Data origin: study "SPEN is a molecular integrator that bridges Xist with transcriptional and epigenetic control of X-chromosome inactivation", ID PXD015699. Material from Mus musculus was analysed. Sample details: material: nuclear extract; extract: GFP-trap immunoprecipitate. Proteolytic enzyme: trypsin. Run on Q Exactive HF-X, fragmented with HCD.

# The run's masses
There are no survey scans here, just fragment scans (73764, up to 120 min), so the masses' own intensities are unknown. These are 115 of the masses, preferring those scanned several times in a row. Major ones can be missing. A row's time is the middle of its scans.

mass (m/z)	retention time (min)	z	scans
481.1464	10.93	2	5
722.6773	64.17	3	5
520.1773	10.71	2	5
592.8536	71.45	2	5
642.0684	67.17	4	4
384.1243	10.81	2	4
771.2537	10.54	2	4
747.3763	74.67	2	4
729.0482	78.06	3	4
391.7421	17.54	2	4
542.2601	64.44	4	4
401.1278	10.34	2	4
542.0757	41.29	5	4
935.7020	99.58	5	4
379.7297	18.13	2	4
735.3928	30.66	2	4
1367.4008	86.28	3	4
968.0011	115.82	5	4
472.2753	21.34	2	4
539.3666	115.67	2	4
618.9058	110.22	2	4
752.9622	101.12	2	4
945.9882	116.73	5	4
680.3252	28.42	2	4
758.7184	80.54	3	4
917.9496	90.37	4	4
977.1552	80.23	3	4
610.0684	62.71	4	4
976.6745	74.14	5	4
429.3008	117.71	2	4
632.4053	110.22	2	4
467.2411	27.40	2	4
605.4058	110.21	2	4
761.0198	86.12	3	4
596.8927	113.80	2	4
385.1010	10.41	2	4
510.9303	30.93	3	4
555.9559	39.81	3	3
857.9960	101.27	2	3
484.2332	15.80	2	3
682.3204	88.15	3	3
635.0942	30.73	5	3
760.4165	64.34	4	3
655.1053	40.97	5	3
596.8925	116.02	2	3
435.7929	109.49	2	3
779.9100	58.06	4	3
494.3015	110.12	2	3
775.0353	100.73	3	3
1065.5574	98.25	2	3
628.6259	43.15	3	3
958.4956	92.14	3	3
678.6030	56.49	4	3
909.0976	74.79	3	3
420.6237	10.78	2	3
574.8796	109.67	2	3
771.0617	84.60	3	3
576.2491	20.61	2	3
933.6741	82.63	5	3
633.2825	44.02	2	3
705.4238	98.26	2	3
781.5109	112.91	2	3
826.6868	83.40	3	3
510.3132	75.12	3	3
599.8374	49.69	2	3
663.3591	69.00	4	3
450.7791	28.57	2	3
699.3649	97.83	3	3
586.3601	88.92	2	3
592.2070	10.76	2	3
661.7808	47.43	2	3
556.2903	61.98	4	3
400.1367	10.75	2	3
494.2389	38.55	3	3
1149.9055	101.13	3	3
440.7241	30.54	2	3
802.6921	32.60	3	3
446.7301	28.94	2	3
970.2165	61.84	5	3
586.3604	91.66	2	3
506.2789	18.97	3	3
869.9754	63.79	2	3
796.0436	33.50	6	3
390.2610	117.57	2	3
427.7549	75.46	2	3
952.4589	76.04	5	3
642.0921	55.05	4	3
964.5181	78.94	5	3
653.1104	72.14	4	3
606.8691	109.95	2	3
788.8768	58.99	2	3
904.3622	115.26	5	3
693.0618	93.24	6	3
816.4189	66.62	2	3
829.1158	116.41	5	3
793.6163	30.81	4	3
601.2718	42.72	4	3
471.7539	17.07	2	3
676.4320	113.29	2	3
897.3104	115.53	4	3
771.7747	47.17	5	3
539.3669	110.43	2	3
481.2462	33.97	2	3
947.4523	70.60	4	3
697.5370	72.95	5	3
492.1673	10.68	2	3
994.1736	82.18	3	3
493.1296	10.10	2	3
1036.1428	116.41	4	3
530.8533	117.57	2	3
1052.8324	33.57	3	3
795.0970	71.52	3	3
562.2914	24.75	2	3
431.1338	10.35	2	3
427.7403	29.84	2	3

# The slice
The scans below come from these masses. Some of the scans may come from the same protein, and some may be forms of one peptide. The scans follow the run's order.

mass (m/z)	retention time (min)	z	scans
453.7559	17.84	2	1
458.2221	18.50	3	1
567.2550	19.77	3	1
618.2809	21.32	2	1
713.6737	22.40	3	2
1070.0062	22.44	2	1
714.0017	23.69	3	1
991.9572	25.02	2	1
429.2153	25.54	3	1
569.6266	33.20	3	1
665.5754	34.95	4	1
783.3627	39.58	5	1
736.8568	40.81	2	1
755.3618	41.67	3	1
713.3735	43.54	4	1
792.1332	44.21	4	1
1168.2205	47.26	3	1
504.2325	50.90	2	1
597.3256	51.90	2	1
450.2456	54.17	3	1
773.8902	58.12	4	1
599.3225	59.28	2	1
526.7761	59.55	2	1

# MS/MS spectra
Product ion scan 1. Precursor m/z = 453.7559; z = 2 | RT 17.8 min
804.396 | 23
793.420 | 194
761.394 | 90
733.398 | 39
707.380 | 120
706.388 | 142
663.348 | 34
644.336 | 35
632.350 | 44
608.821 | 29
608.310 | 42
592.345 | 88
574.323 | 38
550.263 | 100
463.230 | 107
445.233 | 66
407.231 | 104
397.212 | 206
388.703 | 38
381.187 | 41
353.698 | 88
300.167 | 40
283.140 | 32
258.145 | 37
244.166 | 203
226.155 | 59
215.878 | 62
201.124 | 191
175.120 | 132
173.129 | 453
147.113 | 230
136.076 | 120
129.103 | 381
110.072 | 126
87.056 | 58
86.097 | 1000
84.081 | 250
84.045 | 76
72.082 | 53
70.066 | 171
Suggested sequence: LSNGKYPK
P(correct): 99%
Also possible: none
Annotated peaks: 70.066 (immonium P) | 84.081 (immonium K-NH3) | 86.097 (immonium L/I) | 87.056 (immonium N) | 129.103 (y1-H2O+) | 136.076 (immonium Y) | 147.113 (y1+) | 173.129 (a2+) | 201.124 (b2+) | 226.155 (y2-H2O+) | 244.166 (y2+) | 300.167 (int(NGK)) | 353.698 (y6++) | 388.703 (y7-NH3++) | 397.212 (y7++) | 407.231 (y3+) | 463.230 (int(NGKY)) | 592.345 (y5+) | 663.348 (b6+) | 706.388 (y6+) | 793.420 (y7+)

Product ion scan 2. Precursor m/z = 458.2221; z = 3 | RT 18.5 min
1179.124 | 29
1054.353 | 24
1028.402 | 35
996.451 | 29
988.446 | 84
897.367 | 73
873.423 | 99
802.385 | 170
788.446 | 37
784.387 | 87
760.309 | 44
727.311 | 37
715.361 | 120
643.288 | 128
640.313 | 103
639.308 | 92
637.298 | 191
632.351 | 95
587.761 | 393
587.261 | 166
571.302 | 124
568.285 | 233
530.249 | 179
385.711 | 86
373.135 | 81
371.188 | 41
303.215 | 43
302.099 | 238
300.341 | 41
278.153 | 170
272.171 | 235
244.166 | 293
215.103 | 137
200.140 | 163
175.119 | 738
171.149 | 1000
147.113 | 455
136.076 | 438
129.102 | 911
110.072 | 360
Suggested sequence: VVDADASKGDHMK
P(correct): 98%
Also possible: none
Annotated peaks: 110.072 (immonium H) | 129.102 (y1-H2O+) | 147.113 (y1+) | 171.149 (a2+) | 215.103 (int(VD)) | 278.153 (y2+) | 302.099 (int(DAD)) | 373.135 (int(DADA)) | 587.261 (y5+) | 587.761 (y11++) | 637.298 (y12++) | 715.361 (y6+) | 784.387 (y7-H2O+) | 802.385 (y7+) | 873.423 (y8+) | 988.446 (y9+)

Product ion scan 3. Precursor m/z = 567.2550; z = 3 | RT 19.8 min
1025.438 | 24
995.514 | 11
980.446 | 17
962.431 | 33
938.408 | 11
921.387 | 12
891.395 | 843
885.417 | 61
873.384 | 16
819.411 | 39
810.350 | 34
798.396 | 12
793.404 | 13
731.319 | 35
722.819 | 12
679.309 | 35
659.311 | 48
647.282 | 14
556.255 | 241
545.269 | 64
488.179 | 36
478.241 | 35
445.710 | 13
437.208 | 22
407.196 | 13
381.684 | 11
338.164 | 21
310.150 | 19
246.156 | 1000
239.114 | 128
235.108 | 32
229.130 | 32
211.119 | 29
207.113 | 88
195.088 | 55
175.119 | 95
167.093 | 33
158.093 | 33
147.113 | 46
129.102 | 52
Suggested sequence: THAVEHSQMSGQMEK
P(correct): 90%
Also possible: none
Annotated peaks: 129.102 (y1-H2O+) | 147.113 (y1+) | 211.119 (a2+) | 239.114 (b2+) | 310.150 (b3+) | 338.164 (b6++) | 381.684 (b7++) | 407.196 (y3+) | 445.710 (b8++) | 647.282 (b12++) | 679.309 (y6+) | 722.819 (y13-NH3++) | 810.350 (y7+) | 873.384 (b8-NH3+) | 921.387 (y8-NH3+) | 938.408 (y8+) | 1025.438 (y9+)

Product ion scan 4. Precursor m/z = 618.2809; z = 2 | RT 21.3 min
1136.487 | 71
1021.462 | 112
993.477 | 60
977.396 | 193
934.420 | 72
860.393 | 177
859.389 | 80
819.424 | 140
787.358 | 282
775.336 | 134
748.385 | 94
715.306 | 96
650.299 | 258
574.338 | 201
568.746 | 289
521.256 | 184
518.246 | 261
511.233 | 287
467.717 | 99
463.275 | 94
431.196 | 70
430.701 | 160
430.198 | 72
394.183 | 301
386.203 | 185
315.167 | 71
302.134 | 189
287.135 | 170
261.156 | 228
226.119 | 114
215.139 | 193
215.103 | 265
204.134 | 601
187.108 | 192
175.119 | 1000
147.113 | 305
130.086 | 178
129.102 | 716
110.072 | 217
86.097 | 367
Suggested sequence: VDSFHESTEGK
P(correct): 99%
Also possible: none
Annotated peaks: 110.072 (immonium H) | 129.102 (y1-H2O+) | 130.086 (y1-NH3+) | 147.113 (y1+) | 187.108 (a2+) | 204.134 (y2+) | 215.103 (b2+) | 302.134 (b3+) | 315.167 (y3-H2O+) | 394.183 (y7++) | 431.196 (b4-H2O+) | 467.717 (y8++) | 511.233 (y9++) | 521.256 (y5+) | 568.746 (y10++) | 650.299 (y6+) | 715.306 (b6+) | 787.358 (y7+) | 934.420 (y8+) | 1021.462 (y9+) | 1136.487 (y10+)

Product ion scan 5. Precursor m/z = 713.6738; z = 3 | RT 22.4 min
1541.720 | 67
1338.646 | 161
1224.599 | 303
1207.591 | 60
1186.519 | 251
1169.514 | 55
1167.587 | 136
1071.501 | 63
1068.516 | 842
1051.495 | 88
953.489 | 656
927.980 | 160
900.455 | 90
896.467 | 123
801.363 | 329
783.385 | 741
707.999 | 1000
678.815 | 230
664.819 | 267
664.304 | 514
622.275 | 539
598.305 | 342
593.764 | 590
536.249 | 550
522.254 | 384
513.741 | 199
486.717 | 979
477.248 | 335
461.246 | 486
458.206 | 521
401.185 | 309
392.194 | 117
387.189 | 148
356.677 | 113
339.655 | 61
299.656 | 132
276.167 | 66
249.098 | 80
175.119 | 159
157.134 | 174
Suggested sequence: RSYEQHNGVDGLANHGQTR
P(correct): 99%
Also possible: none
Annotated peaks: 175.119 (y1+) | 276.167 (y2+) | 299.656 (y5++) | 356.677 (y6++) | 392.194 (y7++) | 401.185 (b6++) | 458.206 (b7++) | 461.246 (y4+) | 477.248 (y9++) | 486.717 (b8++) | 536.249 (b4+) | 593.764 (b10++) | 598.305 (y5+) | 622.275 (b11++) | 664.304 (b5+) | 678.815 (b12++) | 707.999 (prec-NH3+++) | 783.385 (y7+) | 801.363 (b6+) | 896.467 (y8+) | 953.489 (y9+) | 1051.495 (y10-NH3+) | 1068.516 (y10+) | 1071.501 (b9+) | 1167.587 (y11+) | 1186.519 (b10+) | 1224.599 (y12+) | 1338.646 (y13+) | 1541.720 (b14+)

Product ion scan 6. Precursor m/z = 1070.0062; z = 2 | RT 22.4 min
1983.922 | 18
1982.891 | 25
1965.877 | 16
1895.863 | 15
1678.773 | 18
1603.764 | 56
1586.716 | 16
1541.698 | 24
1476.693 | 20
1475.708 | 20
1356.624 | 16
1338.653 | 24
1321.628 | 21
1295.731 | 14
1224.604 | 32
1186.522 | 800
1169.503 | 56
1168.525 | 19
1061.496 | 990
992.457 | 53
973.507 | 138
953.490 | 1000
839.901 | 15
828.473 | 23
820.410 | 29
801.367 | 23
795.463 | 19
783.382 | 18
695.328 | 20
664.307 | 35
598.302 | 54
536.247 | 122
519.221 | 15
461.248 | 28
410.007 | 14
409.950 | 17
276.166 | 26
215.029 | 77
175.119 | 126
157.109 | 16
Same neutral mass as scan 5, at another charge and at about the same time. Shared peaks include scan 5's y1+, y2+, y4+, y5+, y7+, y9+, y12+ and y13+.
Suggested sequence: RSYEQHNGVDGLANHGQTR
P(correct): 99%
Also possible: none
Annotated peaks: 157.109 (y1-H2O+) | 175.119 (y1+) | 276.166 (y2+) | 461.248 (y4+) | 519.221 (b4-NH3+) | 536.247 (b4+) | 598.302 (y5+) | 664.307 (b5+) | 695.328 (y6-NH3+) | 783.382 (y7+) | 801.367 (b6+) | 839.901 (b15++) | 953.490 (y9+) | 1061.496 (prec-NH3++) | 1168.525 (b10-H2O+) | 1169.503 (b10-NH3+) | 1186.522 (b10+) | 1224.604 (y12+) | 1321.628 (y13-NH3+) | 1338.653 (y13+) | 1356.624 (b12+) | 1475.708 (y14+) | 1541.698 (b14+) | 1586.716 (y15-NH3+) | 1603.764 (y15+) | 1678.773 (b15+) | 1895.863 (y17+) | 1965.877 (y18-NH3+) | 1982.891 (y18+)

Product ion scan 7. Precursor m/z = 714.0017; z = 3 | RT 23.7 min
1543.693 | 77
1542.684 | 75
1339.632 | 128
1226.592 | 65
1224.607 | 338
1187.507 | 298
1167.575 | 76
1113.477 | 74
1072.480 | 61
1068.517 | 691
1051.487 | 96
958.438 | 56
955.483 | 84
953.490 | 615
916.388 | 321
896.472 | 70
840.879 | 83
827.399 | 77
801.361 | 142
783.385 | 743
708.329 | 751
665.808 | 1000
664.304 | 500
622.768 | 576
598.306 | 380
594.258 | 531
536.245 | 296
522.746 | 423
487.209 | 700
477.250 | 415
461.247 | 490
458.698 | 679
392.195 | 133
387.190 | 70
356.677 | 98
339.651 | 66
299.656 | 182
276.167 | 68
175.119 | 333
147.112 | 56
Against scan 5, the neutral mass is about 0.98 Da heavier. Recurring here: that scan's y7+, y7++, y8+, y9+, y9++, y10+, y11+ and y12+. Shifted by that mass, divided by the ion's charge: that scan's b7++ to 458.698, b8++ to 487.209, b9+ to 1072.480, b10+ to 1187.507, b10++ to 594.258.
Suggested sequence: RSYEQHN[Deamidated]GVDGLANHGQTR
P(correct): 99%
Also possible: none
Annotated peaks: 175.119 (y1+) | 276.167 (y2+) | 299.656 (y5++) | 356.677 (y6++) | 392.195 (y7++) | 458.698 (b7++) | 461.247 (y4+) | 477.250 (y9++) | 487.209 (b8++) | 536.245 (b4+) | 594.258 (b10++) | 598.306 (y5+) | 622.768 (b11++) | 664.304 (b5+) | 708.329 (prec-NH3+++) | 783.385 (y7+) | 801.361 (b6+) | 896.472 (y8+) | 916.388 (b7+) | 953.490 (y9+) | 1051.487 (y10-NH3+) | 1068.517 (y10+) | 1072.480 (b9+) | 1167.575 (y11+) | 1187.507 (b10+) | 1224.607 (y12+) | 1339.632 (y13+) | 1542.684 (b14+) | 1543.693 (b14+ M+1)

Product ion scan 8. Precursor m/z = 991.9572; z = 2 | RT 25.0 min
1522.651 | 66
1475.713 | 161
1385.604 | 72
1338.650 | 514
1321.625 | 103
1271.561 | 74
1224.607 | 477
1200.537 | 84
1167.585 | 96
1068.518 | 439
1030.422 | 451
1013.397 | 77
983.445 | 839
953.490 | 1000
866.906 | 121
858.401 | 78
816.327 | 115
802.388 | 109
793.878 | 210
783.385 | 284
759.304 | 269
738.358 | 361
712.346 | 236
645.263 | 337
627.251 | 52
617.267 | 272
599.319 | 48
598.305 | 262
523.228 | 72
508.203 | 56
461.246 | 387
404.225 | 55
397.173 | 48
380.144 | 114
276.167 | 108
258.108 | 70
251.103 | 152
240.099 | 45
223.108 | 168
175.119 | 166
Against scan 6, this peptide measures about 156.10 Da lighter. The peaks in common include scan 6's y2+, y4+, y5+, y7+, y9+, y12+, y13+ and y14+. Moved by the same mass: that scan's b4+ to 380.144 (b3+ here), b5+ to 508.203 (b4+ here), b6+ to 645.263 (b5+ here), b10+ to 1030.422 (b9+ here), b12+ to 1200.537 (b11+ here).
Suggested sequence: SYEQHNGVDGLANHGQTR
P(correct): 99%
Also possible: none
Annotated peaks: 175.119 (y1+) | 223.108 (a2+) | 240.099 (int(EQ-H2O)) | 251.103 (b2+) | 258.108 (int(EQ)) | 276.167 (y2+) | 380.144 (b3+) | 404.225 (y3+) | 461.246 (y4+) | 508.203 (b4+) | 598.305 (y5+) | 617.267 (a5+) | 627.251 (b5-H2O+) | 645.263 (b5+) | 712.346 (y6+) | 738.358 (y14++) | 759.304 (b6+) | 783.385 (y7+) | 793.878 (y15-NH3++) | 802.388 (y15++) | 816.327 (b7+) | 858.401 (y16-NH3++) | 866.906 (y16++) | 953.490 (y9+) | 983.445 (prec-NH3++) | 1013.397 (b9-NH3+) | 1030.422 (b9+) | 1068.518 (y10+) | 1167.585 (y11+) | 1200.537 (b11+) | 1224.607 (y12+) | 1271.561 (b12+) | 1321.625 (y13-NH3+) | 1338.650 (y13+) | 1385.604 (b13+) | 1475.713 (y14+)

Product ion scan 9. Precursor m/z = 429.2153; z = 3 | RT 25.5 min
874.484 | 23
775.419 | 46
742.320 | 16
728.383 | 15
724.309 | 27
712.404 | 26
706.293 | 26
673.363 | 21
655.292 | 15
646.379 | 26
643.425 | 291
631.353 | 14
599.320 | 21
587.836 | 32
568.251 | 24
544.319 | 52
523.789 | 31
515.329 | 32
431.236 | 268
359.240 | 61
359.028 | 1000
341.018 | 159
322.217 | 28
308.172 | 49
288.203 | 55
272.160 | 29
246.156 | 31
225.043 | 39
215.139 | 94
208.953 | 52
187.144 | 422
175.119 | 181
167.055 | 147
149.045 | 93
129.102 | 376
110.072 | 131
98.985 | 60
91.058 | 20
Suggested sequence: VAHMESSLGQAR
P(correct): 99%
Also possible: none
Annotated peaks: 110.072 (immonium H) | 175.119 (y1+) | 246.156 (y2+) | 308.172 (b3+) | 431.236 (y4+) | 544.319 (y5+) | 568.251 (b5+) | 631.353 (y6+) | 655.292 (b6+) | 724.309 (b7-H2O+) | 742.320 (b7+)

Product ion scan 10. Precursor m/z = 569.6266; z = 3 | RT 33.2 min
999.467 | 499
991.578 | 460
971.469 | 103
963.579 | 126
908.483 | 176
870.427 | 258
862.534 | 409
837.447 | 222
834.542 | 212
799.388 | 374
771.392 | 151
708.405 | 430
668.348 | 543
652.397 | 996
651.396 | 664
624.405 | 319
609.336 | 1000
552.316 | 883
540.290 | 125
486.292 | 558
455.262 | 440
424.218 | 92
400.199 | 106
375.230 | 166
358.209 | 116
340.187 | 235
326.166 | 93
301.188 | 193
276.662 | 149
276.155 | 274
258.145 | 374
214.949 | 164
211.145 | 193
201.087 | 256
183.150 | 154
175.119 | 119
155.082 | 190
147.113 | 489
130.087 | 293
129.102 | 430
Suggested sequence: TRGPQAGMAEVGPPGPGK
P(correct): 99%
Also possible: none
Annotated peaks: 129.102 (y1-H2O+) | 130.087 (y1-NH3+) | 147.113 (y1+) | 155.082 (int(GP)) | 201.087 (int(AE)) | 276.662 (y6++) | 301.188 (y3+) | 326.166 (b7-NH3++) | 358.209 (y4+) | 400.199 (b8++) | 455.262 (y5+) | 540.290 (b5+) | 552.316 (y6+) | 609.336 (y7+) | 668.348 (b7+) | 708.405 (y8+) | 771.392 (a8+) | 799.388 (b8+) | 837.447 (y9+) | 870.427 (b9+) | 908.483 (y10+) | 971.469 (a10+) | 999.467 (b10+)

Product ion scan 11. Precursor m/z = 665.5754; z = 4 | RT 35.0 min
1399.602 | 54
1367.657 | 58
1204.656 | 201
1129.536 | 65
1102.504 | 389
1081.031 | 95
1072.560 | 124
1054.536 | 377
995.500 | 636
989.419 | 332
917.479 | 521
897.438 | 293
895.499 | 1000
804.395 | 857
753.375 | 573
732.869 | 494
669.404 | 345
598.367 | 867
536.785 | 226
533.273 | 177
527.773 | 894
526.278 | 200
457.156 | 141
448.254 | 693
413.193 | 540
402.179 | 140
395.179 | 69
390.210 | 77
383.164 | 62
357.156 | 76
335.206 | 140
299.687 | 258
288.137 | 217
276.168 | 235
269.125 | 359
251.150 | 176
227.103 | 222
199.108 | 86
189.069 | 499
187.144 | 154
Suggested sequence: MGVNPGNPVDSHSYPHIQNSKQPR
P(correct): 90%
Also possible: none
Annotated peaks: 189.069 (b2+) | 269.125 (int(NPG)) | 288.137 (b3+) | 402.179 (b4+) | 753.375 (y20+++) | 897.438 (y15++) | 995.500 (y17++) | 1081.031 (y19++) | 1204.656 (y10+)
Likely interfering peptide: FKQEPEDDLPEAPPKTR, charge 3, m/z 666.34; its peaks: 276.168 (b2+) | 533.273 (b4+) | 598.367 (y5+) | 669.404 (y6+) | 895.499 (y8+) | 989.419 (b8+) | 1102.504 (b9+)

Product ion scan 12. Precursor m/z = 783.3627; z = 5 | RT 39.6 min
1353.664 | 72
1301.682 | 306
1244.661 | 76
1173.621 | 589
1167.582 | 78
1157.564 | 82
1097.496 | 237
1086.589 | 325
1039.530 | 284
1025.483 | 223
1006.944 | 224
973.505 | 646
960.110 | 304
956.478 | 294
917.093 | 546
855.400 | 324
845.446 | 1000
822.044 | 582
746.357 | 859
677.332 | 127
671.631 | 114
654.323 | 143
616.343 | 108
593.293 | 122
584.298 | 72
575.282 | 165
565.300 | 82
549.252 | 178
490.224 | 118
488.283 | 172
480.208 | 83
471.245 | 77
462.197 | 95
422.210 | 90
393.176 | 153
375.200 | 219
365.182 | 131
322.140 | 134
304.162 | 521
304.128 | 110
Suggested sequence: DLLEHQQSHEGLKQEQPWEDKEMPTTNGHADER
P(correct): 60%
Also possible: none
Annotated peaks: 304.162 (y2+) | 471.245 (b4+) | 490.224 (y4+) | 549.252 (y10++) | 671.631 (y17+++) | 1006.944 (y17++) | 1097.496 (y10+)

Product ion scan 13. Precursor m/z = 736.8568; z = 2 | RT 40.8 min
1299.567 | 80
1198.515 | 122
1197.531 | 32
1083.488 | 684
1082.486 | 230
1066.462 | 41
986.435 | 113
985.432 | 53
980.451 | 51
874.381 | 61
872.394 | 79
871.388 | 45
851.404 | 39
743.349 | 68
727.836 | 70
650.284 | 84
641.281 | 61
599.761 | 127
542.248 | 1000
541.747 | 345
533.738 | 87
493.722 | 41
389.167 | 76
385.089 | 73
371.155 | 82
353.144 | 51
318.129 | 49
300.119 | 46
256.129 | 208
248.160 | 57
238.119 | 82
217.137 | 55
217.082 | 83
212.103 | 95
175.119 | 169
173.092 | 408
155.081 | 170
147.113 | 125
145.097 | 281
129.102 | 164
Suggested sequence: SRFSEMLEASSTK
P(correct): 90%
Also possible: none
Annotated peaks: 129.102 (y1-H2O+) | 147.113 (y1+) | 248.160 (y2+) | 541.747 (y10++) | 851.404 (b7+) | 980.451 (b8+) | 1082.486 (y10+)

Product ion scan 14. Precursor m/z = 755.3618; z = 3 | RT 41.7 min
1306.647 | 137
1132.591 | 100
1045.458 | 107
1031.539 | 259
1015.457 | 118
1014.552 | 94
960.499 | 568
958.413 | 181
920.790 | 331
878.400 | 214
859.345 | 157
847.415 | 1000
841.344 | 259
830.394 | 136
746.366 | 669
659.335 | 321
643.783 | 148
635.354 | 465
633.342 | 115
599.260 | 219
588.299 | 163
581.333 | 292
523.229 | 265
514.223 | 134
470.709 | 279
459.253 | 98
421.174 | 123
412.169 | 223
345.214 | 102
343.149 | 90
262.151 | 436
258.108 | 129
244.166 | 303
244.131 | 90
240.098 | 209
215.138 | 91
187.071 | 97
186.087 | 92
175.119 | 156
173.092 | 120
Suggested sequence: QGAGEGGQSSVSSTALTSAENTPK
P(correct): 99%
Also possible: none
Annotated peaks: 173.092 (int(TA)) | 186.087 (b2+) | 187.071 (int(GE)) | 215.138 (int(LT)) | 240.098 (b3-NH3+) | 244.166 (y2+) | 258.108 (int(AGE)) | 345.214 (y3+) | 459.253 (y4+) | 588.299 (y5+) | 659.335 (y6+) | 746.366 (y7+) | 830.394 (y8-NH3+) | 841.344 (b10-H2O+) | 847.415 (y8+) | 859.345 (b10+) | 958.413 (b11+) | 960.499 (y9+) | 1031.539 (y10+) | 1045.458 (b12+) | 1132.591 (y11+) | 1306.647 (y13+)

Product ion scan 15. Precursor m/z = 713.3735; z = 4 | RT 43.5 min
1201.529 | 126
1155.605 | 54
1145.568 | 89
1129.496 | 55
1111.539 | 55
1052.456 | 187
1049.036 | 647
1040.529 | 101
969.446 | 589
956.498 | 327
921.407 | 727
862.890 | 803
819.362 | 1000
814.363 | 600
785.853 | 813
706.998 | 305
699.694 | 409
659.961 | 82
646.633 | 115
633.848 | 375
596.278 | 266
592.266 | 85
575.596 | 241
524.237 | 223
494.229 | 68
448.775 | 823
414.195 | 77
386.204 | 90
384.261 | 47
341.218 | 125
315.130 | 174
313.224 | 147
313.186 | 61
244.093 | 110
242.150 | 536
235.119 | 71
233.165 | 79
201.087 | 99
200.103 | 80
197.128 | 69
Suggested sequence: AGLVAENVGQDTEATKPSADPVIQQRR
P(correct): 90%
Also possible: none
Annotated peaks: 242.150 (b3+) | 313.186 (int(KPS)) | 313.224 (a4+) | 315.130 (int(AEN)) | 341.218 (b4+) | 414.195 (int(VAEN)) | 448.775 (y7++) | 633.848 (y11++) | 699.694 (y19+++) | 956.498 (y17++) | 1040.529 (y19-NH3++) | 1049.036 (y19++)

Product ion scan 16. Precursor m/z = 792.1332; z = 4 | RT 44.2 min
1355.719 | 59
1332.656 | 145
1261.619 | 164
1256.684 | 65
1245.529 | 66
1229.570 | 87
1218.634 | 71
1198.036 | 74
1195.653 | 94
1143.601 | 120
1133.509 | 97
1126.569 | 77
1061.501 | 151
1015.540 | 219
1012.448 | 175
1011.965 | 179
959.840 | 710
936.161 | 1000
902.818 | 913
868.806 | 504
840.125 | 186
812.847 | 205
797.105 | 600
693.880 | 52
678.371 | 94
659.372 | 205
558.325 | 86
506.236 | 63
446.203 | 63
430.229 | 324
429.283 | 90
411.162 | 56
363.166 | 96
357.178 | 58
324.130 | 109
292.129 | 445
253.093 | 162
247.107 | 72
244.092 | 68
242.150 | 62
Suggested sequence: VDGSQGDRGQMNHNGAWVLQDQLTKPEGK
P(correct): 90%
Also possible: none
Annotated peaks: 357.178 (int(LQD)) | 430.229 (y4+) | 558.325 (y5+) | 659.372 (y6+) | 812.847 (b16++) | 1011.965 (b19++) | 1015.540 (y9+) | 1126.569 (y10-NH3+) | 1133.509 (b21++) | 1143.601 (y10+) | 1245.529 (b12+) | 1256.684 (y11+)

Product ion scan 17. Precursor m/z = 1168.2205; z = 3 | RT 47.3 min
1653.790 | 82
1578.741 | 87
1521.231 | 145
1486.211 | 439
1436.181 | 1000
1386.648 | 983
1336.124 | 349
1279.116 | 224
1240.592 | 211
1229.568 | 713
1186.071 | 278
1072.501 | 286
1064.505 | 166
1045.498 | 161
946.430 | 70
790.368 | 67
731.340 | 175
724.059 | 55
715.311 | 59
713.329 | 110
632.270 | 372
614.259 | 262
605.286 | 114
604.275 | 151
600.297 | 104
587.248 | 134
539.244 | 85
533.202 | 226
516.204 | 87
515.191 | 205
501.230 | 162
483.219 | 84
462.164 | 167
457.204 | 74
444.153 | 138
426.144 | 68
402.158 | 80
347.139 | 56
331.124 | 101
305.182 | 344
Suggested sequence: MGGTDAVVTNVSGSVSSSGRPASASPAPNANANADGTK
P(correct): 90%
Also possible: none
Annotated peaks: 305.182 (y3+) | 331.124 (int(GGTD)) | 347.139 (b4+) | 444.153 (b5-H2O+) | 462.164 (b5+) | 515.191 (b6-H2O+) | 533.202 (b6+) | 604.275 (a7+) | 605.286 (y6+) | 614.259 (b7-H2O+) | 632.270 (b7+) | 713.329 (b8-H2O+) | 731.340 (b8+) | 790.368 (y8+) | 946.430 (b10+) | 1045.498 (b11+) | 1064.505 (y23++) | 1072.501 (y11+) | 1186.071 (y26++) | 1229.568 (y27++) | 1240.592 (y13+) | 1279.116 (y28++) | 1336.124 (y29++) | 1386.648 (y30++) | 1436.181 (y31++) | 1521.231 (y33++) | 1653.790 (y18+)

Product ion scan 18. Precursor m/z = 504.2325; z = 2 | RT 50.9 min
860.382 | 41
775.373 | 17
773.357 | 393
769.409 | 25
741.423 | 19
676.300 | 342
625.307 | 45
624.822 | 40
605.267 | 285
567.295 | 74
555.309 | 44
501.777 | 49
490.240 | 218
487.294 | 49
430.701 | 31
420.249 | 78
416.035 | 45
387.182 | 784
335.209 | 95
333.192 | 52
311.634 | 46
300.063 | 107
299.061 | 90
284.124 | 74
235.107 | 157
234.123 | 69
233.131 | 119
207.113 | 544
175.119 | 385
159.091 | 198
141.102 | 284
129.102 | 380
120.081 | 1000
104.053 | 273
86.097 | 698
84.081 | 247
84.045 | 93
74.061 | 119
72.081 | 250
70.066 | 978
Suggested sequence: FSPADWER
P(correct): 99%
Also possible: none
Annotated peaks: 70.066 (immonium P) | 84.045 (immonium E-H2O) | 120.081 (immonium F) | 159.091 (immonium W) | 175.119 (y1+) | 207.113 (a2+) | 235.107 (b2+) | 284.124 (int(PAD)) | 387.182 (y6++) | 430.701 (y7++) | 490.240 (y3+) | 605.267 (y4+) | 676.300 (y5+) | 773.357 (y6+) | 860.382 (y7+)

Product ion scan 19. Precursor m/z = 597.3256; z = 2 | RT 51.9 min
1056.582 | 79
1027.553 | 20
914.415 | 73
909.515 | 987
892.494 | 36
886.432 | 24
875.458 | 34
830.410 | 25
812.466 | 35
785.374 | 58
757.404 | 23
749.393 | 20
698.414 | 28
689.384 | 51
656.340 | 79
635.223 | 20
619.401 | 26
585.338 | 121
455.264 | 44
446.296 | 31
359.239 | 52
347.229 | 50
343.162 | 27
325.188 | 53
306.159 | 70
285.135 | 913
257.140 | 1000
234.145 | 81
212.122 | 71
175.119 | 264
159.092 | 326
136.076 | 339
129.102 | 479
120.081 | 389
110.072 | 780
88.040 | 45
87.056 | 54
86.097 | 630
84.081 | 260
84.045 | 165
Suggested sequence: HFPNLPELAR
P(correct): 99%
Also possible: none
Annotated peaks: 84.045 (immonium E-H2O) | 86.097 (immonium L/I) | 87.056 (immonium N) | 110.072 (immonium H) | 120.081 (immonium F) | 175.119 (y1+) | 257.140 (a2+) | 285.135 (b2+) | 325.188 (int(PNL)) | 359.239 (y3+) | 455.264 (y8++) | 585.338 (y5+) | 698.414 (y6+) | 812.466 (y7+) | 892.494 (y8-NH3+) | 909.515 (y8+) | 1056.582 (y9+)

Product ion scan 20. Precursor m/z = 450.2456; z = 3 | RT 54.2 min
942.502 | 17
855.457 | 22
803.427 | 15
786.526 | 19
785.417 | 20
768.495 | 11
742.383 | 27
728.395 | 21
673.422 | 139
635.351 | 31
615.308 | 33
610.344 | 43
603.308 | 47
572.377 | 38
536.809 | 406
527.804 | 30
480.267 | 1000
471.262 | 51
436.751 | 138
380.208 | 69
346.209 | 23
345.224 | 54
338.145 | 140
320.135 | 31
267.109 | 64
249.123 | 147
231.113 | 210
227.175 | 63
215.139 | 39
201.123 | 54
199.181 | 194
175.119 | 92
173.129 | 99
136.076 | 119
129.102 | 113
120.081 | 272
Suggested sequence: EFISLREELGR
P(correct): 99%
Also possible: none
Annotated peaks: 120.081 (immonium F) | 173.129 (int(IS-CO)) | 175.119 (y1+) | 201.123 (int(IS)) | 249.123 (a2+) | 345.224 (y3+) | 380.208 (y6++) | 436.751 (y7++) | 471.262 (y8-H2O++) | 480.267 (y8++) | 527.804 (y9-H2O++) | 536.809 (y9++) | 603.308 (y5+) | 610.344 (y10++) | 742.383 (y6-NH3+) | 942.502 (y8-NH3+)

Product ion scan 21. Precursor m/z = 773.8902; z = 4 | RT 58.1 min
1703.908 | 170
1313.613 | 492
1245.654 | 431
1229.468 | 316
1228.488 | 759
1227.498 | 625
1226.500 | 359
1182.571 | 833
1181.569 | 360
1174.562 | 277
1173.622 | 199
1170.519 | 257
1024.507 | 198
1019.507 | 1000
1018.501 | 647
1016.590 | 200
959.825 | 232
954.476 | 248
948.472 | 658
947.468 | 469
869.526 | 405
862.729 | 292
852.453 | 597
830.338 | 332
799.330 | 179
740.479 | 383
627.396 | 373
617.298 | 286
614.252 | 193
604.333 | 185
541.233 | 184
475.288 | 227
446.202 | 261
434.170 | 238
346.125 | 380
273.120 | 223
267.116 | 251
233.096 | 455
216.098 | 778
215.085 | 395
Suggested sequence: SQGSTASQGSQNKQPFTIDNFEIGRPLGK
P(correct): 90%
Also possible: none
Annotated peaks: 216.098 (b2+) | 273.120 (b3+) | 627.396 (y6+) | 740.479 (y7+) | 852.453 (y15++) | 869.526 (y8+) | 959.825 (y27+++) | 1016.590 (y9+) | 1173.622 (y21++) | 1245.654 (y11+) | 1703.908 (y15+)
Likely interfering peptide: MTMYADEVESQLK, charge 2, m/z 772.85; its peaks: 233.096 (b2+) | 475.288 (y4+) | 604.333 (y5+) | 947.468 (y8+) | 1018.501 (y9+) | 1181.569 (y10+)

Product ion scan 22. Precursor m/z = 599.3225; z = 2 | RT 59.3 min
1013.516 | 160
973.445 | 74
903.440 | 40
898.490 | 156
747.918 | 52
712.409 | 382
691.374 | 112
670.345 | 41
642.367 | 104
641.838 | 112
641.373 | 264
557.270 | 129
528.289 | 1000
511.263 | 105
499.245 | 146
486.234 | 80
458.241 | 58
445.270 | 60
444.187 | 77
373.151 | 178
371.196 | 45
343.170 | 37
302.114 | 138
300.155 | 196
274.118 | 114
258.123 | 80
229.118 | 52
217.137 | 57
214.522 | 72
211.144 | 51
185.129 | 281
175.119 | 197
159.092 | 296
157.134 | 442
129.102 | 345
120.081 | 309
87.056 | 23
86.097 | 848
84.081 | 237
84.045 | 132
Suggested sequence: ALDWAIPQQR
P(correct): 99%
Also possible: none
Annotated peaks: 84.045 (immonium Q-NH3) | 86.097 (immonium L/I) | 157.134 (a2+) | 159.092 (immonium W) | 175.119 (y1+) | 185.129 (b2+) | 211.144 (int(IP)) | 229.118 (int(LD)) | 258.123 (int(WA)) | 274.118 (int(DW-CO)) | 300.155 (b3+) | 302.114 (int(DW)) | 373.151 (int(DWA)) | 458.241 (a4+) | 486.234 (b4+) | 511.263 (y4-NH3+) | 528.289 (y4+) | 557.270 (b5+) | 641.373 (y5+) | 712.409 (y6+) | 898.490 (y7+) | 1013.516 (y8+)

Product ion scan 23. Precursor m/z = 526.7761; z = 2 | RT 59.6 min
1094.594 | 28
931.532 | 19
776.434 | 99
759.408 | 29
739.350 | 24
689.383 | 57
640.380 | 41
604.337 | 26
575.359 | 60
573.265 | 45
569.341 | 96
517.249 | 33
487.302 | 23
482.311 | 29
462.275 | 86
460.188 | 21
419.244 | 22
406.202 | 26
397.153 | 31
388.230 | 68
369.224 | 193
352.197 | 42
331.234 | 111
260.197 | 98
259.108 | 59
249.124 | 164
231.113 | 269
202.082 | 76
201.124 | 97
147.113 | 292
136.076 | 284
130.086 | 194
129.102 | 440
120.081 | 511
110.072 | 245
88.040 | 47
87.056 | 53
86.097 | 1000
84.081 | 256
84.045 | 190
Suggested sequence: EFSNLMALK
P(correct): 99%
Also possible: none
Annotated peaks: 84.045 (immonium E-H2O) | 84.081 (immonium K-NH3) | 86.097 (immonium L/I) | 87.056 (immonium N) | 120.081 (immonium F) | 129.102 (y1-H2O+) | 130.086 (y1-NH3+) | 147.113 (y1+) | 202.082 (int(SN)) | 249.124 (a2+) | 259.108 (b2-H2O+) | 260.197 (y2+) | 331.234 (y3+) | 460.188 (b4-H2O+) | 462.275 (y4+) | 573.265 (b5-H2O+) | 575.359 (y5+) | 759.408 (y7-NH3+) | 776.434 (y7+)

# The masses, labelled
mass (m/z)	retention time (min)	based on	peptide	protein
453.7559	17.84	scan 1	LSNGKYPK	Bcor
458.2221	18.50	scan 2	VVDADASKGDHMK	Bcor
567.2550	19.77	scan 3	THAVEHSQMSGQMEK	Zfp646
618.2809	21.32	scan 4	VDSFHESTEGK	Prpf31
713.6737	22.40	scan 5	RSYEQHNGVDGLANHGQTR	Mta1
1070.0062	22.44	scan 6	RSYEQHNGVDGLANHGQTR	Mta1
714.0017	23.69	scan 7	RSYEQHN[Deamidated]GVDGLANHGQTR	Mta1
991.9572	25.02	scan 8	SYEQHNGVDGLANHGQTR	Mta1
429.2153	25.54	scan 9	VAHMESSLGQAR	Nes
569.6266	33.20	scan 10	TRGPQAGMAEVGPPGPGK	Zfp646
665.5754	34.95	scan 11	MGVNPGNPVDSHSYPHIQNSKQPR	Bcor
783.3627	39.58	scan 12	DLLEHQQSHEGLKQEQPWEDKEMPTTNGHADER (uncertain)	Zfp646, if the peptide is right
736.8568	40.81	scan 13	SRFSEMLEASSTK	Bcor
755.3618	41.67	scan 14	QGAGEGGQSSVSSTALTSAENTPK	Zfp646
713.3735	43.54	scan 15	AGLVAENVGQDTEATKPSADPVIQQRR	Bcor
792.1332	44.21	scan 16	VDGSQGDRGQMNHNGAWVLQDQLTKPEGK	Zfp646
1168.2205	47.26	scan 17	MGGTDAVVTNVSGSVSSSGRPASASPAPNANANADGTK	Bcor
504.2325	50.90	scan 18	FSPADWER	Bcor
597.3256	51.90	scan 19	HFPNLPELAR	Zfp646
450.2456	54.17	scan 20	EFISLREELGR	Bcor
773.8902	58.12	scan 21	SQGSTASQGSQNKQPFTIDNFEIGRPLGK	Aurkb
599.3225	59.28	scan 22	ALDWAIPQQR	Bcor
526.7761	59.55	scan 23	EFSNLMALK	Zfp646

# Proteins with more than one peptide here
- Scans 1, 2, 11, 13, 15, 17, 18, 20 and 22: 9 peptides of BCL-6 corepressor (Bcor, Q8CGN4). These scans cover residues 291-314, 388-395, 447-459, 531-540, 547-584, 763-775, 825-862 and 1051-1058 of its 1759 residues.
- Scans 3, 10, 14, 16, 19 and 23: 6 peptides of Zinc finger protein 646 (Zfp646, Q6NV66). These scans cover residues 16-25, 266-274, 420-443, 1428-1456 and 1571-1603 of its 1788 residues. Scan 12 may belong here too.
- Scans 5, 6, 7 and 8: 2 peptides of Metastasis associated 1 (Mta1, E9PX23). These scans cover residues 583-601 of its 703 residues.